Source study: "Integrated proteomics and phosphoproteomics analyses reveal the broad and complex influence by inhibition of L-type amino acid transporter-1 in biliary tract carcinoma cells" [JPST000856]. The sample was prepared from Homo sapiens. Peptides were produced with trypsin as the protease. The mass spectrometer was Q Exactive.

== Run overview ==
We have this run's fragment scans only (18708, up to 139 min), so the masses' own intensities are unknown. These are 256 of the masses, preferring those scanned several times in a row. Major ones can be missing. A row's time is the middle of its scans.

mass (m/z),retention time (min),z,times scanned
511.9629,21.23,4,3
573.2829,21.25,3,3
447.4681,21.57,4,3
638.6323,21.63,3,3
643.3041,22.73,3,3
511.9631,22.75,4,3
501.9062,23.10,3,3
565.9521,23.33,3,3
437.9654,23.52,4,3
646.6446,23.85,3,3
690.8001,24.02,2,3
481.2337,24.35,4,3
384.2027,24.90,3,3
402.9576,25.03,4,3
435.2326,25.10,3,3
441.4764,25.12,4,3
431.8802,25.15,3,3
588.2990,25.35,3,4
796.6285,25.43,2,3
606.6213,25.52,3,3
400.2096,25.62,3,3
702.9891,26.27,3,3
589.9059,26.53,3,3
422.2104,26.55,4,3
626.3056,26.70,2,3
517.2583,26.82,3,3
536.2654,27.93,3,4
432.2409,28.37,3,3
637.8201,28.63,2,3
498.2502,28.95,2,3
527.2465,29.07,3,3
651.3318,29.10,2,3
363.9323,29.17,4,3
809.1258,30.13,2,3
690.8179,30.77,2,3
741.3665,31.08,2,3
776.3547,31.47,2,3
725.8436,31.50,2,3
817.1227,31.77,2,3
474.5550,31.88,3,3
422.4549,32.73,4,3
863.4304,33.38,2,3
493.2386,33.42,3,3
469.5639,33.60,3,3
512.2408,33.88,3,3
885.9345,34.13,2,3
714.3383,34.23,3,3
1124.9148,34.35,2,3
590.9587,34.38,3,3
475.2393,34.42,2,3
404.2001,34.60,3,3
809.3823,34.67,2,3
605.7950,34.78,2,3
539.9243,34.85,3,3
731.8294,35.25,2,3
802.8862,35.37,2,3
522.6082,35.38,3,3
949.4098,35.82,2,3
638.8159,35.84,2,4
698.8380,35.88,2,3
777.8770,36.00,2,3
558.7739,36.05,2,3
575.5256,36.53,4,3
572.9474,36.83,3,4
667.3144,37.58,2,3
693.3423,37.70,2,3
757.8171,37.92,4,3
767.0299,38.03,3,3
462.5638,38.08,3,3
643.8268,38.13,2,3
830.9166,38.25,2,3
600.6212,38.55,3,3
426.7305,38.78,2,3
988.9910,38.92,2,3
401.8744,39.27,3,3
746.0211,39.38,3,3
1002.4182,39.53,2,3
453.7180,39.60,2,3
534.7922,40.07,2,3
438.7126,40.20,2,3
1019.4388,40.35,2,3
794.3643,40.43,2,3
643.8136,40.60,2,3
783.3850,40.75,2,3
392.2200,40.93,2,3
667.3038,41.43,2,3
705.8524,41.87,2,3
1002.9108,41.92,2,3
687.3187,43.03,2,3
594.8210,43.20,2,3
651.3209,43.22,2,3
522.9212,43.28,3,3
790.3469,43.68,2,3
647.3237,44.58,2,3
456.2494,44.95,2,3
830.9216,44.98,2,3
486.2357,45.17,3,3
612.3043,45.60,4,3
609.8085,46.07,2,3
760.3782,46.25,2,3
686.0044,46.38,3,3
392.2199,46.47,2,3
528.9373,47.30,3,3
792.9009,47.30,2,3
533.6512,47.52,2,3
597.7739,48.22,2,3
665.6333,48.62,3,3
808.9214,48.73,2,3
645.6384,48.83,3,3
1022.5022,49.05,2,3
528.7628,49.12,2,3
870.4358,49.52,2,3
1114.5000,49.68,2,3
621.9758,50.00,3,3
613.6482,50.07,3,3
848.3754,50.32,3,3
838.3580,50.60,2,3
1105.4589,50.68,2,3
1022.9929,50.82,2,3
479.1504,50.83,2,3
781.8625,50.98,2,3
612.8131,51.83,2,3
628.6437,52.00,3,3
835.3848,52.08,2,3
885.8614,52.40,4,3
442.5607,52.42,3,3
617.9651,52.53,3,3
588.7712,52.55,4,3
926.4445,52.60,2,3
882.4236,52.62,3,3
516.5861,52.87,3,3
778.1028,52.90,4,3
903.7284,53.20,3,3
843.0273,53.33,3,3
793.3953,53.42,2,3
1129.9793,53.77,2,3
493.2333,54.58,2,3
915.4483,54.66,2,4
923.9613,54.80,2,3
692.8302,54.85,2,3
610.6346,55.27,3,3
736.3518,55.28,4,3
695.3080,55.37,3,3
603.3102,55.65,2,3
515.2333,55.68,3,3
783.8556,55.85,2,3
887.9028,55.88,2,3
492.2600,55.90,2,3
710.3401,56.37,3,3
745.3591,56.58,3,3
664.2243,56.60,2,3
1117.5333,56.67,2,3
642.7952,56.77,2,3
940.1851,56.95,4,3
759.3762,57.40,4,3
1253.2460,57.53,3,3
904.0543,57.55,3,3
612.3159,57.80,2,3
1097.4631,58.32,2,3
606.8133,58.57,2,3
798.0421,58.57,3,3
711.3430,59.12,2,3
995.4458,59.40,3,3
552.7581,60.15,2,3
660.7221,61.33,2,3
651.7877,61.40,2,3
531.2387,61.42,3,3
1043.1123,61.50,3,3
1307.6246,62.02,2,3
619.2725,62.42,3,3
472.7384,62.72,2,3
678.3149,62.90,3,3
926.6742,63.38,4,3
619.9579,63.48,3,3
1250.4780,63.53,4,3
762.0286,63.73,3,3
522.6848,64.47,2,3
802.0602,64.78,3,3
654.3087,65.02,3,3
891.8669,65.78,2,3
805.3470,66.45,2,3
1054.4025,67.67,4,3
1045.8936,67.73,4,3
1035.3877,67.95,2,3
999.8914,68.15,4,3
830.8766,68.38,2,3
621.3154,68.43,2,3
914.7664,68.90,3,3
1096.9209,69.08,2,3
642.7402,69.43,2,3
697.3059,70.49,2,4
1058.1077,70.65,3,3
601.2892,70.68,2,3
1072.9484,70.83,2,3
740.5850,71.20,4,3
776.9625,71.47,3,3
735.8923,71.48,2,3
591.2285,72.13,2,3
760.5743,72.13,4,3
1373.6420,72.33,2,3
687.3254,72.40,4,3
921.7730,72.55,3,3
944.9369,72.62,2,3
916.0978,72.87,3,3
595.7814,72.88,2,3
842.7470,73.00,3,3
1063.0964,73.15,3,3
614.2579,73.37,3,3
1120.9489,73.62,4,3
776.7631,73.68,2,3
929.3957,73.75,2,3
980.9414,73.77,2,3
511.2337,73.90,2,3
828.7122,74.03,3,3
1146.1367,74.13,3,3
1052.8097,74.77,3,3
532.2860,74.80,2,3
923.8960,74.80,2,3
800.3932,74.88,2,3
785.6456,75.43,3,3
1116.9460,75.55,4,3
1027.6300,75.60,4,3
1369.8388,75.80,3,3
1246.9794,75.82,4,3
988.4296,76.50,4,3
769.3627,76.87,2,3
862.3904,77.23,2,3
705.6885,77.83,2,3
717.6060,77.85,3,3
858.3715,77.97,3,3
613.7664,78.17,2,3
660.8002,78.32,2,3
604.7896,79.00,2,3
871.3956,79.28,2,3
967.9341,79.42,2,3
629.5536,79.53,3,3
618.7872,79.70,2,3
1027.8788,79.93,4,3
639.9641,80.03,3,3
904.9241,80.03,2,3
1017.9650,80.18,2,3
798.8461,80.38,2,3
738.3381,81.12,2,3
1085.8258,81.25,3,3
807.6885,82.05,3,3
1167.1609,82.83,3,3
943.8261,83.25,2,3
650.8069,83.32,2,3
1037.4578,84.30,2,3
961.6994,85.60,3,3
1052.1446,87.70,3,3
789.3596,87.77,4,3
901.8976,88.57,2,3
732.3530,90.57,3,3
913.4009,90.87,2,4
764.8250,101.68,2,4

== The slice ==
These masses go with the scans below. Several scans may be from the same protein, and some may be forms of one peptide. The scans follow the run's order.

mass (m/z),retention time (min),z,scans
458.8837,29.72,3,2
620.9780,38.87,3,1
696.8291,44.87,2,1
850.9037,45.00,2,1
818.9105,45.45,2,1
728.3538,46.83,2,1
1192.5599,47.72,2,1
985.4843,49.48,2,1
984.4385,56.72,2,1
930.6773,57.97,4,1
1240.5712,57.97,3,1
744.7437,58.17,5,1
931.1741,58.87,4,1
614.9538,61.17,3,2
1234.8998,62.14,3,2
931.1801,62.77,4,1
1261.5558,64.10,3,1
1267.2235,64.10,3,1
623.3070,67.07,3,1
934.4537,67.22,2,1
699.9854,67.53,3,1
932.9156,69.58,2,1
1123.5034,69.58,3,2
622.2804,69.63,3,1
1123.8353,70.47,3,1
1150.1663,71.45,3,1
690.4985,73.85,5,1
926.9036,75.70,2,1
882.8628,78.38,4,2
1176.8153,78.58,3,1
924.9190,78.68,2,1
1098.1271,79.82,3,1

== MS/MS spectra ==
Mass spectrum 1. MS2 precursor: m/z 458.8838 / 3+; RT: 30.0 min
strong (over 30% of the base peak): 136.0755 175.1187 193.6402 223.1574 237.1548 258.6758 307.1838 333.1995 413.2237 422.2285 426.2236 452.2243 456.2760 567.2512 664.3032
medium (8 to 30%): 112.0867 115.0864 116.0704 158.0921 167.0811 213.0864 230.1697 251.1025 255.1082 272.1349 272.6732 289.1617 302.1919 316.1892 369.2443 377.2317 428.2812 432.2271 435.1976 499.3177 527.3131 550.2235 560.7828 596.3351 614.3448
Possible identities:
  (tmt)-RSAS(ph)PDYNR 99%
Source protein: Isoform 3 of E3 ubiquitin-protein ligase TRIP12 (TRIP12, Q14669-3) (or a close relative)
Fragment assignments:
y1: 175.1187
y2: 289.1617
y3: 452.2243
y4: 567.2512
y5: 664.3032
b1²⁺: 193.6402
b2²⁺: 237.1548
b3²⁺: 272.6732
y1-NH3: 158.0921
y2-NH3: 272.1349
y3-NH3: 435.1976
y4-NH3: 550.2235
b2-NH3: 456.2760
b3-NH3: 527.3131
b4-H3PO4²⁺: 307.1838
b6-H3PO4²⁺: 413.2237
prec-H3PO4³⁺: 426.2236
internal-PD: 213.0864
R-NH3 immonium: 112.0867
Y immonium: 136.0755
cleaved tag: 230.1697

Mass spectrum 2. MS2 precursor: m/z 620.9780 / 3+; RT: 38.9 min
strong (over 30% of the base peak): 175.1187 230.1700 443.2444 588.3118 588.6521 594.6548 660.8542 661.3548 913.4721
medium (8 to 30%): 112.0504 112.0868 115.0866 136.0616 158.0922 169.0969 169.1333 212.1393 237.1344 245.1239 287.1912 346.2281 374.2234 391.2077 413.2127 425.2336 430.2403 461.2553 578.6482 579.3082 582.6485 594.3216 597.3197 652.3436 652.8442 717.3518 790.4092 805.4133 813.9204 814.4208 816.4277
Possible identities:
  (tmt)-GSS(ph)PGPRPVEGTPASR 99%
Source protein: Chromatin assembly factor 1 subunit B (CHAF1B, Q13112)
Fragment assignments:
y1: 175.1187
y4: 430.2403
y6: 588.3118
y7: 717.3518
y8: 816.4277
y9: 913.4721
y13²⁺: 660.8542
b1: 287.1912
b2: 374.2234
y1-NH3: 158.0922
y2-NH3: 245.1239
y4-NH3: 413.2127
y13-NH3²⁺: 652.3436
b3-H3PO4: 443.2444
b5-H3PO4: 597.3197
a2: 346.2281
internal-PA: 169.0969
R-NH3 immonium: 112.0868
cleaved tag: 230.1700
y13-NH3²⁺ M+1: 652.8442

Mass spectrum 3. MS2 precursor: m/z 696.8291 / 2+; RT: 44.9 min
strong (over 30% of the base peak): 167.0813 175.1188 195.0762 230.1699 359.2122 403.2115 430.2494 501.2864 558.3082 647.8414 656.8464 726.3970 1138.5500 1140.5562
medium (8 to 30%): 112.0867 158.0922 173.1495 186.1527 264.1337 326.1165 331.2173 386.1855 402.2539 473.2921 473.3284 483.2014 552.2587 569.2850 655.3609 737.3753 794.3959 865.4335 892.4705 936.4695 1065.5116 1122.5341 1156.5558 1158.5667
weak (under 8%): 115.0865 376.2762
Possible identities:
  (tmt)-EAAGPAPS(ph)PMR 99%
Source protein: Cell division cycle protein 20 homolog (CDC20, Q12834)
Fragment assignments:
y1: 175.1188
y3: 403.2115
b1: 359.2122
b2: 430.2494
b3: 501.2864
b4: 558.3082
b5: 655.3609
b6: 726.3970
y1-NH3: 158.0922
y3-NH3: 386.1855
y5-H3PO4: 569.2850
y7-H3PO4: 737.3753
y8-H3PO4: 794.3959
y9-H3PO4: 865.4335
y10-H3PO4: 936.4695
b8-H3PO4: 892.4705
a1: 331.2173
a2: 402.2539
a3: 473.2921
prec-H3PO4²⁺: 647.8414
R-NH3 immonium: 112.0867
cleaved tag: 230.1699

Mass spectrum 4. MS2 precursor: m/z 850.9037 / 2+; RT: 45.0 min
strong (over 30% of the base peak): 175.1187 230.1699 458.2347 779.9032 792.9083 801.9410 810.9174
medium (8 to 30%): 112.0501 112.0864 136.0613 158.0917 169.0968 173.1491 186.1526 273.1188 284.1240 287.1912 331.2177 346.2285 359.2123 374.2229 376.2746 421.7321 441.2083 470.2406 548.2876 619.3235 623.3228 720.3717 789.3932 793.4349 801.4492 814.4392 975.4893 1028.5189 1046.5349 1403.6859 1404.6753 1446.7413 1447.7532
Possible identities:
  (tmt)-GSSSATS(ph)VSAVPADR 90%
  (tmt)-GSSSATSVS(ph)AVPADR 5%
Source protein: Zinc finger protein 185 (ZNF185, O15231)
Fragment assignments for the leading candidate:
y1: 175.1187
y4: 458.2347
y8: 814.4392
b1: 287.1912
b2: 374.2229
b4: 548.2876
b5: 619.3235
b6: 720.3717
y1-NH3: 158.0917
y2-NH3: 273.1188
y4-NH3: 441.2083
b7-H3PO4: 789.3932
b9-H3PO4: 975.4893
b10-H3PO4: 1046.5349
a2: 346.2285
internal-PAD: 284.1240
R-NH3 immonium: 112.0864
cleaved tag: 230.1699

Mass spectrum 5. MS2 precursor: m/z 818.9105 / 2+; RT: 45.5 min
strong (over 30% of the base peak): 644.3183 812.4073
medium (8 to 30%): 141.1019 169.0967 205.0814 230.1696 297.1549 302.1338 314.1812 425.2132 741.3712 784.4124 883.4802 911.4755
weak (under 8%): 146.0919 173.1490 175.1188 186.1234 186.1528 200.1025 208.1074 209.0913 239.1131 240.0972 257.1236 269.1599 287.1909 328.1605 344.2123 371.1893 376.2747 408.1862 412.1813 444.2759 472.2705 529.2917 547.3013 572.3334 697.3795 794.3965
Possible identities:
  (tmt)-GGQGDPAVPAQQPAD 99%
Source protein: Zinc finger protein 185 (ZNF185, O15231)
Fragment assignments:
y2: 205.0814
y3: 302.1338
b1: 287.1909
b2: 344.2123
b3: 472.2705
b4: 529.2917
b5: 644.3183
b6: 741.3712
b7: 812.4073
b8: 911.4755
y4-H2O: 412.1813
b7-H2O: 794.3965
a3: 444.2759
a7: 784.4124
a8: 883.4802
internal-PA-CO: 141.1019
internal-PA: 169.0967
internal-AQ: 200.1025
internal-QQ: 257.1236
internal-PAQ: 297.1549
internal-AQQ: 328.1605
internal-PAQQ: 425.2132
cleaved tag: 230.1696

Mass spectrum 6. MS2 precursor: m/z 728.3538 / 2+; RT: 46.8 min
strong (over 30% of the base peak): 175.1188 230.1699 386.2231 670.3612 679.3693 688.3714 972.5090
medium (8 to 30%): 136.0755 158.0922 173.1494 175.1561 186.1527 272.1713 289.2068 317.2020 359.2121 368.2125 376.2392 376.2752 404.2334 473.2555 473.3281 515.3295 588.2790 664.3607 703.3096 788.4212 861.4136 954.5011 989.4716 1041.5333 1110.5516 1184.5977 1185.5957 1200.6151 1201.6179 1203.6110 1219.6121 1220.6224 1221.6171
Possible identities:
  (tmt)-SS(ph)PSGSEQLVR 90%
  (tmt)-SSPS(ph)GSEQLVR 10%
Source protein: Zinc finger protein 185 (ZNF185, O15231)
Fragment assignments for the leading candidate:
y1: 175.1188
y4: 515.3295
y7: 788.4212
y9: 972.5090
b1: 317.2020
y1-NH3: 158.0922
y9-H2O: 954.5011
y10-H3PO4: 1041.5333
b2-H3PO4: 386.2231
a1: 289.2068
prec-H3PO4²⁺: 679.3693
cleaved tag: 230.1699

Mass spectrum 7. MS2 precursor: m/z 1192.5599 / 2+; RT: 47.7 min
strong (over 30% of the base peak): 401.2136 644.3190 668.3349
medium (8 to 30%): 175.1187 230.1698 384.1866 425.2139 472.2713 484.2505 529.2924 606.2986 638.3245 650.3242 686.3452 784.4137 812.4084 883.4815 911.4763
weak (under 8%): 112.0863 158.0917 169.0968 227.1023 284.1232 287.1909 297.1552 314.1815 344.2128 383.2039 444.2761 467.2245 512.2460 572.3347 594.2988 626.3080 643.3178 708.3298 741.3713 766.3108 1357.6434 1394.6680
Relative to scan 5, the neutral mass is about 747.30 Da heavier. Shared peaks include that scan's b1, b2, b3, b4, b5, b6, b7 and b8.
Possible identities:
  (tmt)-GGQGDPAVPAQQPADPST(ph)PER 98%
Source protein: Zinc finger protein 185 (ZNF185, O15231)
Fragment assignments:
y1: 175.1187
y3: 401.2136
y6: 766.3108
b1: 287.1909
b2: 344.2128
b3: 472.2713
b4: 529.2924
b5: 644.3190
b6: 741.3713
b7: 812.4084
b8: 911.4763
y1-NH3: 158.0917
y3-H2O: 383.2039
y3-NH3: 384.1866
y4-H3PO4: 484.2505
y6-H3PO4: 668.3349
b5-H2O: 626.3080
a3: 444.2761
a7: 784.4137
a8: 883.4815
internal-PA: 169.0968
internal-PE: 227.1023
internal-DPA: 284.1232
internal-PAQ: 297.1552
internal-PAQQ: 425.2139
R-NH3 immonium: 112.0863
cleaved tag: 230.1698

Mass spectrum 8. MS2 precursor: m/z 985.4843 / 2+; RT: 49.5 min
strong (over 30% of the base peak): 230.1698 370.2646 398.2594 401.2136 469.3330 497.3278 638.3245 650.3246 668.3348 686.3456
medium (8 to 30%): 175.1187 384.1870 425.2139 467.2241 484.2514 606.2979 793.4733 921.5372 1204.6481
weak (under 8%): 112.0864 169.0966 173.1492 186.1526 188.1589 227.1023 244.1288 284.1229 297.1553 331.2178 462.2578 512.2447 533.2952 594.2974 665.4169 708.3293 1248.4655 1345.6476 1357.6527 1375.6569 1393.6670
Compared with scan 7, the neutral mass is about 414.15 Da lighter. Shared peaks include that scan's y1 and y3. Shifted by that mass: scan 7's b7 to 398.2594 (b2 here), b8 to 497.3278 (b3 here).
Possible identities:
  (tmt)-PAVPAQQPADPST(ph)PER 90%
  (tmt)-PAVPAQQPADPS(ph)TPER 5%
Source protein: Zinc finger protein 185 (ZNF185, O15231)
Fragment assignments for the leading candidate:
y1: 175.1187
y3: 401.2136
b2: 398.2594
b3: 497.3278
b5: 665.4169
b6: 793.4733
b7: 921.5372
b10: 1204.6481
y3-NH3: 384.1870
y4-H3PO4: 484.2514
y6-H3PO4: 668.3348
y13-H3PO4: 1375.6569
a2: 370.2646
a3: 469.3330
internal-PA: 169.0966
internal-PE: 227.1023
internal-PAD: 284.1229
internal-PAQ: 297.1553
internal-PAQQ: 425.2139
R-NH3 immonium: 112.0864
cleaved tag: 230.1698

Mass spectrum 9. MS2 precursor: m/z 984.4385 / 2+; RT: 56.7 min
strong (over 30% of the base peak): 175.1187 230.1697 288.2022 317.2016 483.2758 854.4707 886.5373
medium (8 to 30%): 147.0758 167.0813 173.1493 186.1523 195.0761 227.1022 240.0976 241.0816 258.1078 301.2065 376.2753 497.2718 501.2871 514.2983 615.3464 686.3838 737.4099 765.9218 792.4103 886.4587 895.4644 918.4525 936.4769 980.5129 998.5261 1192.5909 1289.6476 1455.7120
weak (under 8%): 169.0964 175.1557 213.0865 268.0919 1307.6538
Possible identities:
  (tmt)-SPS(ph)PPDGS(ph)PAATPEIR 98%
Source protein: Myc box-dependent-interacting protein 1 (BIN1, O00499)
Fragment assignments:
y1: 175.1187
y2: 288.2022
y4: 514.2983
y5: 615.3464
y6: 686.3838
y8: 854.4707
b1: 317.2016
y4-NH3: 497.2718
y10-H3PO4: 980.5129
y12-H3PO4: 1192.5909
y13-H3PO4: 1289.6476
b3-H3PO4: 483.2758
b6-H3PO4: 792.4103
internal-PA: 169.0964
internal-PD: 213.0865
internal-PE: 227.1022
cleaved tag: 230.1697

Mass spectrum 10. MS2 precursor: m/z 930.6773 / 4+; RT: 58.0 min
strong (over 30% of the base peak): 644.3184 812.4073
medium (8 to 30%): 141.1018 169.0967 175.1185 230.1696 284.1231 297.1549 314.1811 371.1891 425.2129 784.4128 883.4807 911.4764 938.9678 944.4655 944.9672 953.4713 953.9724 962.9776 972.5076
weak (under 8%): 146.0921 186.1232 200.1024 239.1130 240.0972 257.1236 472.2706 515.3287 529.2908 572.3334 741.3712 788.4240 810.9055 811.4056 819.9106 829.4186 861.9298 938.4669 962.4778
Against scan 7, the neutral mass is about 1335.57 Da heavier. Recurring here: that scan's b3, b4, b5, b6, b7, b8 and y1.
Possible identities:
  (tmt)-GGQGDPAVPAQQPADPST(ph)PERQSS(ph)PSGSEQLVR 55%
  (tmt)-GGQGDPAVPAQQPADPS(ph)TPERQSS(ph)PSGSEQLVR 15%
  (tmt)-GGQGDPAVPAQQPADPST(ph)PERQS(ph)SPSGSEQLVR 10%
Source protein: Zinc finger protein 185 (ZNF185, O15231), if the peptide is right
Fragment assignments for the leading candidate:
y1: 175.1185
y4: 515.3287
y7: 788.4240
y9: 972.5076
b3: 472.2706
b4: 529.2908
b5: 644.3184
b6: 741.3712
b7: 812.4073
b8: 911.4764
y15-H3PO4²⁺: 819.9106
a7: 784.4128
a8: 883.4807
internal-PA-CO: 141.1018
internal-PA: 169.0967
internal-AQ: 200.1024
internal-QQ: 257.1236
internal-DPA: 284.1231
internal-PAQ: 297.1549
internal-EQL: 371.1891
internal-PAQQ: 425.2129
cleaved tag: 230.1696

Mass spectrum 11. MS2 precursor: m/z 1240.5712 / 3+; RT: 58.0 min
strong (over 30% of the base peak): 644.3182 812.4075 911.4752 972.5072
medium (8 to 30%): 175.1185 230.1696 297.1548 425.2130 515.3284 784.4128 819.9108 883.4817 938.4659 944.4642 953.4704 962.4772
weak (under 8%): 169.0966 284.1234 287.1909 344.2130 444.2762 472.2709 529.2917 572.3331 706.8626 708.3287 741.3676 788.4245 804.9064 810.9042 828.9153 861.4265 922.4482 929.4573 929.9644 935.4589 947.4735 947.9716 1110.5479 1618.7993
Relative to scan 7, the neutral mass is about 1335.59 Da heavier. Recurring here: that scan's b2, b3, b4, b5, b6, b7, b8 and y1.
Possible identities:
  (tmt)-GGQGDPAVPAQQPADPST(ph)PERQSS(ph)PSGSEQLVR 55%
  (tmt)-GGQGDPAVPAQQPADPS(ph)TPERQSS(ph)PSGSEQLVR 20%
  (tmt)-GGQGDPAVPAQQPADPST(ph)PERQS(ph)SPSGSEQLVR 5%
  (tmt)-GGQGDPAVPAQQPADPS(ph)T(ph)PERQSSPSGSEQLVR 5%
Source protein: Zinc finger protein 185 (ZNF185, O15231)
Fragment assignments for the leading candidate:
y1: 175.1185
y4: 515.3284
y7: 788.4245
y9: 972.5072
b1: 287.1909
b2: 344.2130
b3: 472.2709
b4: 529.2917
b5: 644.3182
b6: 741.3676
b7: 812.4075
b8: 911.4752
b15: 1618.7993
y13-H3PO4²⁺: 706.8626
y15-H3PO4²⁺: 819.9108
a3: 444.2762
a7: 784.4128
a8: 883.4817
internal-PA: 169.0966
internal-DPA: 284.1234
internal-PAQ: 297.1548
internal-PAQQ: 425.2130
cleaved tag: 230.1696

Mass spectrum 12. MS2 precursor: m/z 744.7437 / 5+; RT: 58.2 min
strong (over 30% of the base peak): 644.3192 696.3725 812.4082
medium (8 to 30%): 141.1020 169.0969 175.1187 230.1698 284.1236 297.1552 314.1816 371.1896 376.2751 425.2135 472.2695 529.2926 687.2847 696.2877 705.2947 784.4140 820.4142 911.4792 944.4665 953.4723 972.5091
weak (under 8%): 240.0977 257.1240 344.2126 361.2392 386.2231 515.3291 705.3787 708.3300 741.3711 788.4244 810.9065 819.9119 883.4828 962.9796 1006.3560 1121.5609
Against scan 7, the neutral mass is about 1335.58 Da heavier. Recurring here: that scan's b2, b3, b4, b5, b6, b7, b8 and y1.
Possible identities:
  (tmt)-GGQGDPAVPAQQPADPST(ph)PERQSS(ph)PSGSEQLVR 55%
  (tmt)-GGQGDPAVPAQQPADPS(ph)TPERQSS(ph)PSGSEQLVR 20%
  (tmt)-GGQGDPAVPAQQPADPST(ph)PERQS(ph)SPSGSEQLVR 10%
Source protein: Zinc finger protein 185 (ZNF185, O15231)
Fragment assignments for the leading candidate:
y1: 175.1187
y4: 515.3291
y7: 788.4244
y9: 972.5091
b2: 344.2126
b3: 472.2695
b4: 529.2926
b5: 644.3192
b6: 741.3711
b7: 812.4082
b8: 911.4792
y15-H3PO4²⁺: 819.9119
a7: 784.4140
a8: 883.4828
internal-PA-CO: 141.1020
internal-PA: 169.0969
internal-QQ: 257.1240
internal-DPA: 284.1236
internal-PAQ: 297.1552
internal-EQL: 371.1896
internal-PAQQ: 425.2135
cleaved tag: 230.1698
y15-H3PO4²⁺ M+1: 820.4142

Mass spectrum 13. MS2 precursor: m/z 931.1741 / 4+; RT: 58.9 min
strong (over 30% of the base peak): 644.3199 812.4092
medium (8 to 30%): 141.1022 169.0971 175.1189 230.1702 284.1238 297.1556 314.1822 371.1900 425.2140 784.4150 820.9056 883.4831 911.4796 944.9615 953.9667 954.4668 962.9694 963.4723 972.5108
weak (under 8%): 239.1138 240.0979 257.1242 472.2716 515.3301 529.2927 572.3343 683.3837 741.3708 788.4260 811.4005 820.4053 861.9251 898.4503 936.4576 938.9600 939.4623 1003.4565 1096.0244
Possible identities:
  (tmt)-GGQGDPAVPAQQPADPST(ph)PERQSS(ph)PSGSEQLVR at M+2 30%
  (tmt)-GGQGDPAVPAQQPADPSTPERQS(ph)S(ph)PSGSEQLVR at M+2 25%
  (tmt)-GGQGDPAVPAQQPADPS(ph)TPERQSS(ph)PSGSEQLVR at M+2 20%
  (tmt)-GGQGDPAVPAQQPADPST(ph)PERQS(ph)SPSGSEQLVR at M+2 5%
Source protein: Zinc finger protein 185 (ZNF185, O15231), if the peptide is right
Fragment assignments for the leading candidate:
y1: 175.1189
y4: 515.3301
y7: 788.4260
y9: 972.5108
b3: 472.2716
b4: 529.2927
b5: 644.3199
b6: 741.3708
b7: 812.4092
b8: 911.4796
a7: 784.4150
a8: 883.4831
internal-PA-CO: 141.1022
internal-PA: 169.0971
internal-QQ: 257.1242
internal-DPA: 284.1238
internal-PAQ: 297.1556
internal-EQL: 371.1900
internal-PAQQ: 425.2140
cleaved tag: 230.1702

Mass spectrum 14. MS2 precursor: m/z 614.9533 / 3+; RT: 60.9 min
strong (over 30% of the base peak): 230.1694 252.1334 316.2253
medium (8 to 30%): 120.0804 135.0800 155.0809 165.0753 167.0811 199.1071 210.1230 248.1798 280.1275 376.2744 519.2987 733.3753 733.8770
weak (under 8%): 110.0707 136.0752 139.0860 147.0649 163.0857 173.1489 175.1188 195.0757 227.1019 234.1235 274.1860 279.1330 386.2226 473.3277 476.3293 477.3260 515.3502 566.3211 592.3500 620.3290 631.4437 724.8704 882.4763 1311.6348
Possible identities:
  (ac)-AS(ph)PPESDGFSDVRK(tmt) 90%
Source protein: Insulin receptor substrate 1 (IRS1, P35568)
Fragment assignments:
y1: 376.2744
y3: 631.4437
y3²⁺: 316.2253
y7²⁺: 519.2987
y9²⁺: 620.3290
y11²⁺: 733.3753
y2-NH3: 515.3502
b3-H3PO4: 280.1275
F immonium: 120.0804
cleaved tag: 230.1694
y11²⁺ M+1: 733.8770

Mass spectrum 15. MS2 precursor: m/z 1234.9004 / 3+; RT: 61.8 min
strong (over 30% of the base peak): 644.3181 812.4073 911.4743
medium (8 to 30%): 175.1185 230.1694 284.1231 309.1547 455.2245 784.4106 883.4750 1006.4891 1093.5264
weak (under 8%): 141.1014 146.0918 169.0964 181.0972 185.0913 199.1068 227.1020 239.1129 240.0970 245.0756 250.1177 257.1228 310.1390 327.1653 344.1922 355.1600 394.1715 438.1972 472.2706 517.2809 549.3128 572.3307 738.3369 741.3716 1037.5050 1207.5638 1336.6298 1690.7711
Possible identities:
  (tmt)-GGQGDPAVPTQQPADPST(ph)PEQQNSPSGSEQFVR 40%
  (tmt)-GGQGDPAVPT(ph)QQPADPSTPEQQNSPSGSEQFVR 25%
  (tmt)-GGQGDPAVPTQQPADPS(ph)TPEQQNSPSGSEQFVR 20%
Source protein: Zinc finger protein 185 (ZNF185, O15231)
Fragment assignments for the leading candidate:
y1: 175.1185
y4: 549.3128
y8²⁺: 455.2245
y9: 1006.4891
y10: 1093.5264
y11: 1207.5638
b3: 472.2706
b5: 644.3181
b6: 741.3716
b7: 812.4073
b8: 911.4743
a7: 784.4106
a8: 883.4750
internal-PA-CO: 141.1014
internal-PA: 169.0964
internal-PT-H2O: 181.0972
internal-PS: 185.0913
internal-PT: 199.1068
internal-PE: 227.1020
internal-QQ: 257.1228
internal-DPA: 284.1231
internal-PTQ-H2O: 309.1547
internal-PTQ: 327.1653
internal-PEQ: 355.1600
cleaved tag: 230.1694

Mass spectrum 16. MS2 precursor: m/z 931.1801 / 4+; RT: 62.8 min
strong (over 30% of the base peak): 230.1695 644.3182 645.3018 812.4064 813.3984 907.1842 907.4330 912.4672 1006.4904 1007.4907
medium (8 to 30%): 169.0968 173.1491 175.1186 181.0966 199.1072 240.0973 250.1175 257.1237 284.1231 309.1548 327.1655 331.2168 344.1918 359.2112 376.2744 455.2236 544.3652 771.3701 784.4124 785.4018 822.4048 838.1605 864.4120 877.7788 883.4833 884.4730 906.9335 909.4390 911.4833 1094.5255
Possible identities: not identified

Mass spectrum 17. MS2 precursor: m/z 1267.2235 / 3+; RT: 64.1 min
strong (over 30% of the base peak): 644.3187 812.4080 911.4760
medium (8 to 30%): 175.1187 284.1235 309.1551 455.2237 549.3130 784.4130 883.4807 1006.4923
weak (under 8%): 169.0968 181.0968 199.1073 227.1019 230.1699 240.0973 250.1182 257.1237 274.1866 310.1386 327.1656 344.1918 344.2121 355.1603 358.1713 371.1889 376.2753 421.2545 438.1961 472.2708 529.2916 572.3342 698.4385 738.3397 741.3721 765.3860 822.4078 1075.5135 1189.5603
Possible identities:
  (tmt)-GGQGDPAVPAQQPADPST(ph)PERQSS(ph)PSGS(ph)EQLVR 10%
  (tmt)-GGQGDPAVPAQQPADPST(ph)PERQSS(ph)PS(ph)GSEQLVR 10%
  (tmt)-GGQGDPAVPAQQPADPSTPERQSS(ph)PS(ph)GS(ph)EQLVR 10%
  (tmt)-GGQGDPAVPAQQPADPSTPERQS(ph)S(ph)PSGS(ph)EQLVR 5%
Source protein: Zinc finger protein 185 (ZNF185, O15231), if the peptide is right
Fragment assignments for the leading candidate:
y1: 175.1187
y2: 274.1866
b2: 344.2121
b3: 472.2708
b4: 529.2916
b5: 644.3187
b6: 741.3721
b7: 812.4080
b8: 911.4760
a7: 784.4130
a8: 883.4807
internal-PA: 169.0968
internal-PE-CO: 199.1073
internal-PE: 227.1019
internal-QQ: 257.1237
internal-DPA: 284.1235
internal-EQL: 371.1889
cleaved tag: 230.1699

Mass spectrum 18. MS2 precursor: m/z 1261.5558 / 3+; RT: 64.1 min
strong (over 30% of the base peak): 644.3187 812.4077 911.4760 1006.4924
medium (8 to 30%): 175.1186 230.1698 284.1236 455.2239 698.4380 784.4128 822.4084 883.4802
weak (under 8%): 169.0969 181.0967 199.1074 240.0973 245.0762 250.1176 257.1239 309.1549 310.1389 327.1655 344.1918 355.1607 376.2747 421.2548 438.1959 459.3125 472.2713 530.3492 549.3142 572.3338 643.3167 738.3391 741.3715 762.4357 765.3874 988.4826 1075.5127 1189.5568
Possible identities:
  (tmt)-GGQGDPAVPTQQPADPST(ph)PEQQNS(ph)PSGSEQFVR 55%
  (tmt)-GGQGDPAVPTQQPADPS(ph)TPEQQNS(ph)PSGSEQFVR 30%
  (tmt)-GGQGDPAVPT(ph)QQPADPSTPEQQNS(ph)PSGSEQFVR 5%
Source protein: Zinc finger protein 185 (ZNF185, O15231)
Fragment assignments for the leading candidate:
y1: 175.1186
y3: 421.2548
y4: 549.3142
y6: 765.3874
y7: 822.4084
y8²⁺: 455.2239
y9: 1006.4924
b3: 472.2713
b5: 644.3187
b6: 741.3715
b7: 812.4077
b8: 911.4760
y9-H2O: 988.4826
y10-H3PO4: 1075.5127
y11-H3PO4: 1189.5568
a7: 784.4128
a8: 883.4802
internal-PA: 169.0969
internal-PT-H2O: 181.0967
internal-PT: 199.1074
internal-QQ: 257.1239
internal-DPA: 284.1236
internal-PTQ-H2O: 309.1549
internal-PTQ: 327.1655
internal-PEQ: 355.1607
cleaved tag: 230.1698

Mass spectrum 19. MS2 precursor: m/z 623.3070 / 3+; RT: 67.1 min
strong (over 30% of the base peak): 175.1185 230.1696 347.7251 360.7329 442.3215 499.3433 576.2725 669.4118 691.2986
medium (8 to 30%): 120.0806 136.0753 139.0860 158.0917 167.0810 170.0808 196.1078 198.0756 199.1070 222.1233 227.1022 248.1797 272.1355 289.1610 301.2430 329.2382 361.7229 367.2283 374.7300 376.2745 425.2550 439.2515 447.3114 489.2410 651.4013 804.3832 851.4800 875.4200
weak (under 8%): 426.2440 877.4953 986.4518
Possible identities:
  (tmt)-VLGTS(ph)PEAIDSAENR 80%
  (tmt)-VLGT(ph)SPEAIDSAENR 20%
Source protein: Multifunctional protein CAD (CAD, P27708)
Fragment assignments for the leading candidate:
y1: 175.1185
y2: 289.1610
y4: 489.2410
y5: 576.2725
y6: 691.2986
y7: 804.3832
y8: 875.4200
b1: 329.2382
b2: 442.3215
b3: 499.3433
y1-NH3: 158.0917
y2-NH3: 272.1355
y9-H2O: 986.4518
b5-H3PO4: 669.4118
a1: 301.2430
internal-PE-CO: 199.1070
internal-PE: 227.1022
cleaved tag: 230.1696

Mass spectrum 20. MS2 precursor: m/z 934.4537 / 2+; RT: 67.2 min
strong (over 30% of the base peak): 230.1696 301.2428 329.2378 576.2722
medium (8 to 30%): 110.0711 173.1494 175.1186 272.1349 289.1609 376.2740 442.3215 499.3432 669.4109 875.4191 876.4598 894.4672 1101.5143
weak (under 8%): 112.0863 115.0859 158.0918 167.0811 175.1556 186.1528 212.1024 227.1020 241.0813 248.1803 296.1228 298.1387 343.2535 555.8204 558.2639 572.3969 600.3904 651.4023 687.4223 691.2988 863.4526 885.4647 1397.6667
Possible identities:
  (tmt)-VLGTS(ph)PEAIDSAENR 99%
Source protein: Multifunctional protein CAD (CAD, P27708)
Fragment assignments:
y1: 175.1186
y2: 289.1609
y5: 576.2722
y6: 691.2988
y8: 875.4191
y10: 1101.5143
b1: 329.2378
b2: 442.3215
b3: 499.3432
b4: 600.3904
y1-NH3: 158.0918
y2-NH3: 272.1349
y5-H2O: 558.2639
b5-H3PO4: 669.4109
a1: 301.2428
a4: 572.3969
prec-H3PO4²⁺: 885.4647
internal-PE: 227.1020
internal-PEA: 298.1387
R-NH3 immonium: 112.0863
cleaved tag: 230.1696

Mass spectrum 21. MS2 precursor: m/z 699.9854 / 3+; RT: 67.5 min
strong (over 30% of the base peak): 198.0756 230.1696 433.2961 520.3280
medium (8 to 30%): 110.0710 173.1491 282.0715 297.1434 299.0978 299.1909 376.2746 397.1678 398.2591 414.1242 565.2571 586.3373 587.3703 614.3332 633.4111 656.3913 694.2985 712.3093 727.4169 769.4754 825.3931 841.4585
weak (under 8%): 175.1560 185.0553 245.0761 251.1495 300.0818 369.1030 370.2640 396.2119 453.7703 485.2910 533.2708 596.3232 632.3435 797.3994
Possible identities:
  (tmt)-S(ph)VSEINS(ph)DDELSGK(tmt) 99%
Source protein: TATA element modulatory factor (TMF1, P82094)
Fragment assignments:
y1: 376.2746
y2: 433.2961
y3: 520.3280
y4: 633.4111
b1: 397.1678
b4: 712.3093
b5: 825.3931
b2-H3PO4: 398.2591
b3-H3PO4: 485.2910
b3-H2O: 565.2571
b4-H3PO4: 614.3332
b5-H3PO4: 727.4169
b6-H3PO4: 841.4585
a5: 797.3994
internal-DE: 245.0761
cleaved tag: 230.1696

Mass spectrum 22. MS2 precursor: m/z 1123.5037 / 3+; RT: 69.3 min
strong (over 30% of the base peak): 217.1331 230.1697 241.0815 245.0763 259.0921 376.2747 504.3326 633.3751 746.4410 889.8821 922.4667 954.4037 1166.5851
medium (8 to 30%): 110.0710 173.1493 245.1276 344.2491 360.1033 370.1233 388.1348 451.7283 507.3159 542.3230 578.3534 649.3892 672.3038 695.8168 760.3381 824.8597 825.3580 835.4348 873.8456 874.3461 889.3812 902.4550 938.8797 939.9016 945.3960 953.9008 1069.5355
Possible identities:
  (tmt)-RSS(ph)TSGDTEEEEEEEVVPFSSDEQK(tmt) 30%
  (tmt)-RS(ph)STSGDTEEEEEEEVVPFSSDEQK(tmt) 25%
  (tmt)-RSSTS(ph)GDTEEEEEEEVVPFSSDEQK(tmt) 25%
  (tmt)-RSST(ph)SGDTEEEEEEEVVPFSSDEQK(tmt) 15%
Source protein: Zinc finger protein 185 (ZNF185, O15231)
Fragment assignments for the leading candidate:
y1: 376.2747
y2: 504.3326
y3: 633.3751
y5: 835.4348
y6: 922.4667
y7: 1069.5355
y8: 1166.5851
b13²⁺: 873.8456
b3-H3PO4: 542.3230
b7-H3PO4: 902.4550
b7-H3PO4²⁺: 451.7283
b11-H3PO4²⁺: 695.8168
b12-H3PO4²⁺: 760.3381
b13-H3PO4²⁺: 824.8597
b14-H3PO4²⁺: 889.3812
b15-H3PO4²⁺: 953.9008
internal-PF-CO: 217.1331
internal-EE-H2O: 241.0815
internal-DE: 245.0763
internal-PF: 245.1276
internal-EE: 259.0921
internal-EEE-H2O: 370.1233
internal-EEE: 388.1348
cleaved tag: 230.1697
b13-H3PO4²⁺ M+1: 825.3580
b13²⁺ M+1: 874.3461
b14-H3PO4²⁺ M+1: 889.8821

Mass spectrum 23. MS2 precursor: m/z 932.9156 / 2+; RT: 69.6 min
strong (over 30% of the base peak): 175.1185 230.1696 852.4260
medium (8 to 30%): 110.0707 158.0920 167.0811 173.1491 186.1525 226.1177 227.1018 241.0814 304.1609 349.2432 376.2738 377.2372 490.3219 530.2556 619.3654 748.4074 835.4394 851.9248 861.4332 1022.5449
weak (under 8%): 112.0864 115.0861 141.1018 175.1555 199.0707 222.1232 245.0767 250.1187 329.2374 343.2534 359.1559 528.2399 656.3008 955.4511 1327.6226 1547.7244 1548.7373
Possible identities:
  (tmt)-FLEESVSM(ox)S(ph)PEER 75%
  (tmt)-FLEESVS(ph)M(ox)SPEER 20%
Source protein: Ubiquitin carboxyl-terminal hydrolase isozyme L3 (UCHL3, P15374)
Fragment assignments for the leading candidate:
y1: 175.1185
y2: 304.1609
y4: 530.2556
b1: 377.2372
b2: 490.3219
b3: 619.3654
b4: 748.4074
b5: 835.4394
y1-NH3: 158.0920
a1: 349.2432
R-NH3 immonium: 112.0864
cleaved tag: 230.1696

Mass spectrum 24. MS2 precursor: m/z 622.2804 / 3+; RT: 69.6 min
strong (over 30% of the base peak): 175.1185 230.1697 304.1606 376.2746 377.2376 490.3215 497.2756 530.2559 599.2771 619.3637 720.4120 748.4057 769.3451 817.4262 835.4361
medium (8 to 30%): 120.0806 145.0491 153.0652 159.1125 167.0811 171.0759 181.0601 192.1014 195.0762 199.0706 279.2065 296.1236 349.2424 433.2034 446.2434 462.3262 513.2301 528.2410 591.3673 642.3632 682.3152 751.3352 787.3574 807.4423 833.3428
Possible identities:
  (tmt)-FLEESVSM(ox)S(ph)PEER 95%
Source protein: Ubiquitin carboxyl-terminal hydrolase isozyme L3 (UCHL3, P15374)
Fragment assignments:
y1: 175.1185
y2: 304.1606
y3: 433.2034
y4: 530.2559
b1: 377.2376
b2: 490.3215
b3: 619.3637
b4: 748.4057
b5: 835.4361
y4-NH3: 513.2301
y5-H3PO4: 599.2771
y7-H3PO4: 833.3428
b5-H2O: 817.4262
a1: 349.2424
a2: 462.3262
a3: 591.3673
a4: 720.4120
a5: 807.4423
F immonium: 120.0806
cleaved tag: 230.1697

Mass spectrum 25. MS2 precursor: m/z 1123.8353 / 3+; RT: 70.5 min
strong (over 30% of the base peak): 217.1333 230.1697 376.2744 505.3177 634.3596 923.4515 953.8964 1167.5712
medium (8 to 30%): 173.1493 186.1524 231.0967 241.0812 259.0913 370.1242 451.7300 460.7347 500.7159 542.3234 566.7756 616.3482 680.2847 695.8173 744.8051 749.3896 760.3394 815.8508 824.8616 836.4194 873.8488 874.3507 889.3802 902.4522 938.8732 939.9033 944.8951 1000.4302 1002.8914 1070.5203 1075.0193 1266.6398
Possible identities:
  (tmt)-RS(ph)STSGDTEEEEEEEVVPFSSDEQ(deam)K(tmt) 90%
Source protein: Zinc finger protein 185 (ZNF185, O15231)
Fragment assignments:
y1: 376.2744
y2: 505.3177
y3: 634.3596
y4: 749.3896
y5: 836.4194
y6: 923.4515
y7: 1070.5203
y8: 1167.5712
y9: 1266.6398
b7: 1000.4302
b7²⁺: 500.7159
b10²⁺: 680.2847
b11²⁺: 744.8051
b13²⁺: 873.8488
b15²⁺: 1002.8914
y3-H2O: 616.3482
b3-H3PO4: 542.3234
b7-H3PO4: 902.4522
b7-H3PO4²⁺: 451.7300
b9-H3PO4²⁺: 566.7756
b11-H3PO4²⁺: 695.8173
b12-H3PO4²⁺: 760.3394
b13-H3PO4²⁺: 824.8616
b14-H3PO4²⁺: 889.3802
b15-H3PO4²⁺: 953.8964
internal-TE: 231.0967
internal-EE-H2O: 241.0812
internal-EE: 259.0913
cleaved tag: 230.1697
b13²⁺ M+1: 874.3507

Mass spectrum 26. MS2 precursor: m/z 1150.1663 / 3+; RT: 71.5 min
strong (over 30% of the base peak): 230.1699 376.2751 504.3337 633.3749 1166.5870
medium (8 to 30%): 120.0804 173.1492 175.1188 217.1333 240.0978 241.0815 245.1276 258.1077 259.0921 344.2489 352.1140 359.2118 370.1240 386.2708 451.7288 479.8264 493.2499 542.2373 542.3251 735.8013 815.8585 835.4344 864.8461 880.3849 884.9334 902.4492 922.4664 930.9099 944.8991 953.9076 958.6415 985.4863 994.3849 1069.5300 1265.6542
Possible identities:
  (tmt)-RSS(ph)TSGDT(ph)EEEEEEEVVPFSSDEQK(tmt) 35%
  (tmt)-RS(ph)STSGDT(ph)EEEEEEEVVPFSSDEQK(tmt) 25%
  (tmt)-RSSTS(ph)GDT(ph)EEEEEEEVVPFSSDEQK(tmt) 15%
  (tmt)-RSST(ph)SGDT(ph)EEEEEEEVVPFSSDEQK(tmt) 10%
Source protein: Zinc finger protein 185 (ZNF185, O15231)
Fragment assignments for the leading candidate:
y1: 376.2751
y2: 504.3337
y3: 633.3749
y5: 835.4344
y6: 922.4664
y7: 1069.5300
y8: 1166.5870
y9: 1265.6542
b1: 386.2708
b3-H3PO4: 542.3251
b7-H3PO4: 902.4492
b7-H3PO4²⁺: 451.7288
b8-H3PO4²⁺: 542.2373
b11-H3PO4²⁺: 735.8013
b13-H3PO4²⁺: 864.8461
internal-PF-CO: 217.1333
internal-EQ-H2O: 240.0978
internal-EE-H2O: 241.0815
internal-PF: 245.1276
internal-EQ: 258.1077
internal-EE: 259.0921
F immonium: 120.0804
cleaved tag: 230.1699

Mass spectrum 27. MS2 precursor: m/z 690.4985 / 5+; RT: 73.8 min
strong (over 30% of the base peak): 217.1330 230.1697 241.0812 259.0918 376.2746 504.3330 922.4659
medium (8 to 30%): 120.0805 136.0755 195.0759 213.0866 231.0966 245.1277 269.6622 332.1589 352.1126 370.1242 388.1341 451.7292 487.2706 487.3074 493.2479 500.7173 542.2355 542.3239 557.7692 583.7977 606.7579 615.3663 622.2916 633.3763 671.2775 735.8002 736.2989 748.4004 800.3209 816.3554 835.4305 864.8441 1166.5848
Possible identities:
  (tmt)-RSS(ph)TSGDT(ph)EEEEEEEVVPFSSDEQK(tmt) 30%
  (tmt)-RS(ph)STSGDT(ph)EEEEEEEVVPFSSDEQK(tmt) 30%
  (tmt)-RSSTS(ph)GDT(ph)EEEEEEEVVPFSSDEQK(tmt) 20%
  (tmt)-RSST(ph)SGDT(ph)EEEEEEEVVPFSSDEQK(tmt) 10%
Source protein: Zinc finger protein 185 (ZNF185, O15231)
Fragment assignments for the leading candidate:
y1: 376.2746
y2: 504.3330
y3: 633.3763
y4: 748.4004
y5: 835.4305
y6: 922.4659
y8: 1166.5848
y8²⁺: 583.7977
b7²⁺: 500.7173
y2-NH3: 487.3074
y3-H2O: 615.3663
b3-H3PO4: 542.3239
b3-H2O: 622.2916
b7-H3PO4²⁺: 451.7292
b8-H3PO4²⁺: 542.2355
b9-H3PO4²⁺: 606.7579
b10-H3PO4²⁺: 671.2775
b11-H3PO4²⁺: 735.8002
b12-H3PO4²⁺: 800.3209
b13-H3PO4²⁺: 864.8441
internal-PF-CO: 217.1330
internal-EE-CO: 231.0966
internal-EE-H2O: 241.0812
internal-PF: 245.1277
internal-EE: 259.0918
internal-PFS: 332.1589
internal-EEE-H2O: 370.1242
internal-EEE: 388.1341
F immonium: 120.0805
cleaved tag: 230.1697
b11-H3PO4²⁺ M+1: 736.2989

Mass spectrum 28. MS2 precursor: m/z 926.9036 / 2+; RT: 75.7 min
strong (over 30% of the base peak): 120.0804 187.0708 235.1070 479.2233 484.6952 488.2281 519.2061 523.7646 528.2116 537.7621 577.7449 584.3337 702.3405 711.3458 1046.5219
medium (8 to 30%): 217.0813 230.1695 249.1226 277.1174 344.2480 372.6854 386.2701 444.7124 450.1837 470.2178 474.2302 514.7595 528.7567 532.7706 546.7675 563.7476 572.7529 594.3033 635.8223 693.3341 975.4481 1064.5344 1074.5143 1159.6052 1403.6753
Possible identities:
  (tmt)-RES(ph)C(cam)GSSVLTDFEG 80%
Source protein: Zinc finger protein 185 (ZNF185, O15231), if the peptide is right
Fragment assignments:
b1: 386.2701
y2-H2O: 187.0708
b3-H3PO4: 584.3337
b7-H3PO4: 975.4481
b7-H3PO4²⁺: 488.2281
b7-H2O²⁺: 528.2116
b8-H3PO4: 1074.5143
b8-H3PO4²⁺: 537.7621
b8-H2O²⁺: 577.7449
b9-H3PO4²⁺: 594.3033
b11-H3PO4: 1403.6753
b11-H3PO4²⁺: 702.3405
internal-TD: 217.0813
internal-FE-CO: 249.1226
internal-FE: 277.1174
F immonium: 120.0804
cleaved tag: 230.1695

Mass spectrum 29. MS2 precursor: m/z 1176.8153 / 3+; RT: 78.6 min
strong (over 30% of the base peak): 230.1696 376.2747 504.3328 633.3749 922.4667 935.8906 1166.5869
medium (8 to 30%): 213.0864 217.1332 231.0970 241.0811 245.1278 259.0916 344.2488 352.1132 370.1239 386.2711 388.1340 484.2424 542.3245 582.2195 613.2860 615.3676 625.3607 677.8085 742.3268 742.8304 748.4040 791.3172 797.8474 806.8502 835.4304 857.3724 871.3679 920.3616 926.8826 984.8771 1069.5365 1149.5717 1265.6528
Possible identities:
  (tmt)-RSS(ph)TS(ph)GDT(ph)EEEEEEEVVPFSSDEQK(tmt) 30%
  (tmt)-RS(ph)STS(ph)GDT(ph)EEEEEEEVVPFSSDEQK(tmt) 15%
  (tmt)-RSS(ph)T(ph)SGDT(ph)EEEEEEEVVPFSSDEQK(tmt) 15%
  (tmt)-RSS(ph)T(ph)S(ph)GDTEEEEEEEVVPFSSDEQK(tmt) 10%
Source protein: Zinc finger protein 185 (ZNF185, O15231), if the peptide is right
Fragment assignments for the leading candidate:
y1: 376.2747
y2: 504.3328
y3: 633.3749
y4: 748.4040
y5: 835.4304
y6: 922.4667
y7: 1069.5365
y8: 1166.5869
y9: 1265.6528
b1: 386.2711
y3-H2O: 615.3676
b3-H3PO4: 542.3245
b8-H3PO4²⁺: 582.2195
internal-PF-CO: 217.1332
internal-EE-CO: 231.0970
internal-EE-H2O: 241.0811
internal-PF: 245.1278
internal-EE: 259.0916
internal-EEE-H2O: 370.1239
internal-EEE: 388.1340
cleaved tag: 230.1696

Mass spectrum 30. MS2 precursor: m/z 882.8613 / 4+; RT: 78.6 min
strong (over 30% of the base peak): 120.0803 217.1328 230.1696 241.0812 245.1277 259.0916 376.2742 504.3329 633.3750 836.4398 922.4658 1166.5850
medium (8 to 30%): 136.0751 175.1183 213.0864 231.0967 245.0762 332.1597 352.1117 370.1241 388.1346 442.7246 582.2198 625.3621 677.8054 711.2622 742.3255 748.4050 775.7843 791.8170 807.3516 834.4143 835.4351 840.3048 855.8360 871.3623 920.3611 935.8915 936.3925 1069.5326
Possible identities:
  (tmt)-RSS(ph)TS(ph)GDT(ph)EEEEEEEVVPFSSDEQK(tmt) 15%
  (tmt)-RS(ph)S(ph)TS(ph)GDTEEEEEEEVVPFSSDEQK(tmt) 10%
  (tmt)-RS(ph)STS(ph)GDT(ph)EEEEEEEVVPFSSDEQK(tmt) 10%
  (tmt)-RS(ph)S(ph)TSGDT(ph)EEEEEEEVVPFSSDEQK(tmt) 10%
Source protein: Zinc finger protein 185 (ZNF185, O15231), if the peptide is right
Fragment assignments for the leading candidate:
y1: 376.2742
y2: 504.3329
y3: 633.3750
y4: 748.4050
y5: 835.4351
y6: 922.4658
y7: 1069.5326
y8: 1166.5850
b8-H3PO4²⁺: 582.2198
b10-H3PO4²⁺: 711.2622
b11-H3PO4²⁺: 775.7843
b12-H3PO4²⁺: 840.3048
internal-PF-CO: 217.1328
internal-EE-CO: 231.0967
internal-EE-H2O: 241.0812
internal-DE: 245.0762
internal-PF: 245.1277
internal-EE: 259.0916
internal-PFS: 332.1597
internal-EEE-H2O: 370.1241
internal-EEE: 388.1346
F immonium: 120.0803
cleaved tag: 230.1696

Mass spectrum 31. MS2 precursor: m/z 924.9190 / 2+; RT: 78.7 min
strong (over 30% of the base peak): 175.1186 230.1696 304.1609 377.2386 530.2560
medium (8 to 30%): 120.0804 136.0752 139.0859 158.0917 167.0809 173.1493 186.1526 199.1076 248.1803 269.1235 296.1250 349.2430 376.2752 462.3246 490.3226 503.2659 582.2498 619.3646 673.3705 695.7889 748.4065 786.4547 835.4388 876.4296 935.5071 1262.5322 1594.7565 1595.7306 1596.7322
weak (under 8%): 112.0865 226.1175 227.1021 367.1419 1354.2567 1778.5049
Against scan 24, this peptide measures about 16.00 Da lighter. The peaks in common include that scan's b1, b2, b3, b4, b5, y1, y2 and y4.
Possible identities:
  (tmt)-FLEESVSMS(ph)PEER 70%
  (tmt)-FLEESVS(ph)MSPEER 25%
Source protein: Ubiquitin carboxyl-terminal hydrolase isozyme L3 (UCHL3, P15374)
Fragment assignments for the leading candidate:
y1: 175.1186
y2: 304.1609
y4: 530.2560
b1: 377.2386
b2: 490.3226
b3: 619.3646
b4: 748.4065
b5: 835.4388
y1-NH3: 158.0917
a1: 349.2430
a2: 462.3246
internal-PE-CO: 199.1076
internal-PE: 227.1021
R-NH3 immonium: 112.0865
F immonium: 120.0804
cleaved tag: 230.1696

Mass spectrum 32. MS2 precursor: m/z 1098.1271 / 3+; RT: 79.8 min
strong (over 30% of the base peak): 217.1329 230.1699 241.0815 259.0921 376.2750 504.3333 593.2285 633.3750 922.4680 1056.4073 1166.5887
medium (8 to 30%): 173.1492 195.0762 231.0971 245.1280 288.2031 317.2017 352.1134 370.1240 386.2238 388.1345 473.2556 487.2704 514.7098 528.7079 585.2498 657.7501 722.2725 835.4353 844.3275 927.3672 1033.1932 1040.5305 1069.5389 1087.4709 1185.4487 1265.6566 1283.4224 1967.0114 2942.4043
Possible identities:
  (tmt)-SS(ph)TSGDT(ph)EEEEEEEVVPFSSDEQK(tmt) 65%
  (tmt)-SST(ph)SGDT(ph)EEEEEEEVVPFSSDEQK(tmt) 15%
  (tmt)-S(ph)STSGDT(ph)EEEEEEEVVPFSSDEQK(tmt) 10%
Source protein: Zinc finger protein 185 (ZNF185, O15231)
Fragment assignments for the leading candidate:
y1: 376.2750
y2: 504.3333
y3: 633.3750
y5: 835.4353
y6: 922.4680
y7: 1069.5389
y8: 1166.5887
y9: 1265.6566
b1: 317.2017
b3: 585.2498
b6: 844.3275
b9: 1283.4224
b2-H3PO4: 386.2238
b3-H3PO4: 487.2704
b7-H3PO4: 927.3672
b8-H3PO4: 1056.4073
b9-H3PO4: 1185.4487
internal-PF-CO: 217.1329
internal-EE-CO: 231.0971
internal-EE-H2O: 241.0815
internal-PF: 245.1280
internal-EE: 259.0921
internal-EEE-H2O: 370.1240
internal-EEE: 388.1345
cleaved tag: 230.1699

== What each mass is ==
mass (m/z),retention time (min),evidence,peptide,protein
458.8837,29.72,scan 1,(tmt)-RSAS(ph)PDYNR,TRIP12 (or a close relative)
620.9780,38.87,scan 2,(tmt)-GSS(ph)PGPRPVEGTPASR,CHAF1B
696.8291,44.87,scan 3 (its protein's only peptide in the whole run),(tmt)-EAAGPAPS(ph)PMR,CDC20 (rests on one peptide)
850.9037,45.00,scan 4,(tmt)-GSSSATS(ph)VSAVPADR (site uncertain),ZNF185
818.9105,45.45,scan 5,(tmt)-GGQGDPAVPAQQPAD,ZNF185
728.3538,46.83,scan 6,(tmt)-SS(ph)PSGSEQLVR (site uncertain),ZNF185
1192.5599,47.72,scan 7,(tmt)-GGQGDPAVPAQQPADPST(ph)PER,ZNF185
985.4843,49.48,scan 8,(tmt)-PAVPAQQPADPST(ph)PER (site uncertain),ZNF185
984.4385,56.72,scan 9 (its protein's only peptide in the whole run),(tmt)-SPS(ph)PPDGS(ph)PAATPEIR,BIN1 (rests on one peptide)
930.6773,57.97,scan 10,(tmt)-GGQGDPAVPAQQPADPST(ph)PERQSS(ph)PSGSEQLVR (uncertain),"ZNF185, if the peptide is right"
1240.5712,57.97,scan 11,(tmt)-GGQGDPAVPAQQPADPST(ph)PERQSS(ph)PSGSEQLVR (site uncertain),ZNF185
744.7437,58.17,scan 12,(tmt)-GGQGDPAVPAQQPADPST(ph)PERQSS(ph)PSGSEQLVR (site uncertain),ZNF185
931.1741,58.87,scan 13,(tmt)-GGQGDPAVPAQQPADPST(ph)PERQSS(ph)PSGSEQLVR at M+2 (only a guess),"ZNF185, if the peptide is right"
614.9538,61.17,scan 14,(ac)-AS(ph)PPESDGFSDVRK(tmt),IRS1
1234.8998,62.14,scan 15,(tmt)-GGQGDPAVPTQQPADPST(ph)PEQQNSPSGSEQFVR (site uncertain),ZNF185
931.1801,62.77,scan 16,unknown,-
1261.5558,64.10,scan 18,(tmt)-GGQGDPAVPTQQPADPST(ph)PEQQNS(ph)PSGSEQFVR (site uncertain),ZNF185
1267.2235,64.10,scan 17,(tmt)-GGQGDPAVPAQQPADPST(ph)PERQSS(ph)PSGS(ph)EQLVR (only a guess),"ZNF185, if the peptide is right"
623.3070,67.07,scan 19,(tmt)-VLGTS(ph)PEAIDSAENR (site uncertain),CAD
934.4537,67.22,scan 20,(tmt)-VLGTS(ph)PEAIDSAENR,CAD
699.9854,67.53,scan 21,(tmt)-S(ph)VSEINS(ph)DDELSGK(tmt),TMF1
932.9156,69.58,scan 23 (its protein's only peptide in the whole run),(tmt)-FLEESVSM(ox)S(ph)PEER (site uncertain),UCHL3 (rests on one peptide)
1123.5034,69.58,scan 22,(tmt)-RSS(ph)TSGDTEEEEEEEVVPFSSDEQK(tmt) (site uncertain),ZNF185
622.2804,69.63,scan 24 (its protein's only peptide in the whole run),(tmt)-FLEESVSM(ox)S(ph)PEER,UCHL3 (rests on one peptide)
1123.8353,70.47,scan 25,(tmt)-RS(ph)STSGDTEEEEEEEVVPFSSDEQ(deam)K(tmt),ZNF185
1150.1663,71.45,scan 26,(tmt)-RSS(ph)TSGDT(ph)EEEEEEEVVPFSSDEQK(tmt) (site uncertain),ZNF185
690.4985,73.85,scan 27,(tmt)-RSS(ph)TSGDT(ph)EEEEEEEVVPFSSDEQK(tmt) (site uncertain),ZNF185
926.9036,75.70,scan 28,(tmt)-RES(ph)C(cam)GSSVLTDFEG (uncertain),"ZNF185, if the peptide is right"
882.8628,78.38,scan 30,(tmt)-RSS(ph)TS(ph)GDT(ph)EEEEEEEVVPFSSDEQK(tmt) (only a guess),"ZNF185, if the peptide is right"
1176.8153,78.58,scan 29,(tmt)-RSS(ph)TS(ph)GDT(ph)EEEEEEEVVPFSSDEQK(tmt) (only a guess),"ZNF185, if the peptide is right"
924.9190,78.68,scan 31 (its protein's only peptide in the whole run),(tmt)-FLEESVSMS(ph)PEER (site uncertain),UCHL3 (rests on one peptide)
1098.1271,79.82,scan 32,(tmt)-SS(ph)TSGDT(ph)EEEEEEEVVPFSSDEQK(tmt) (site uncertain),ZNF185

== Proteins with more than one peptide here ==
- Scans 4, 5, 6, 7, 8, 11, 12, 15, 18, 22, 25, 26, 27 and 32: 9 peptides of Zinc finger protein 185 (ZNF185, O15231). These scans cover residues 151-175, 372-386, 430-462 and 496-528 of its 689 residues. Scans 10, 13, 17, 28, 29 and 30 may belong here too.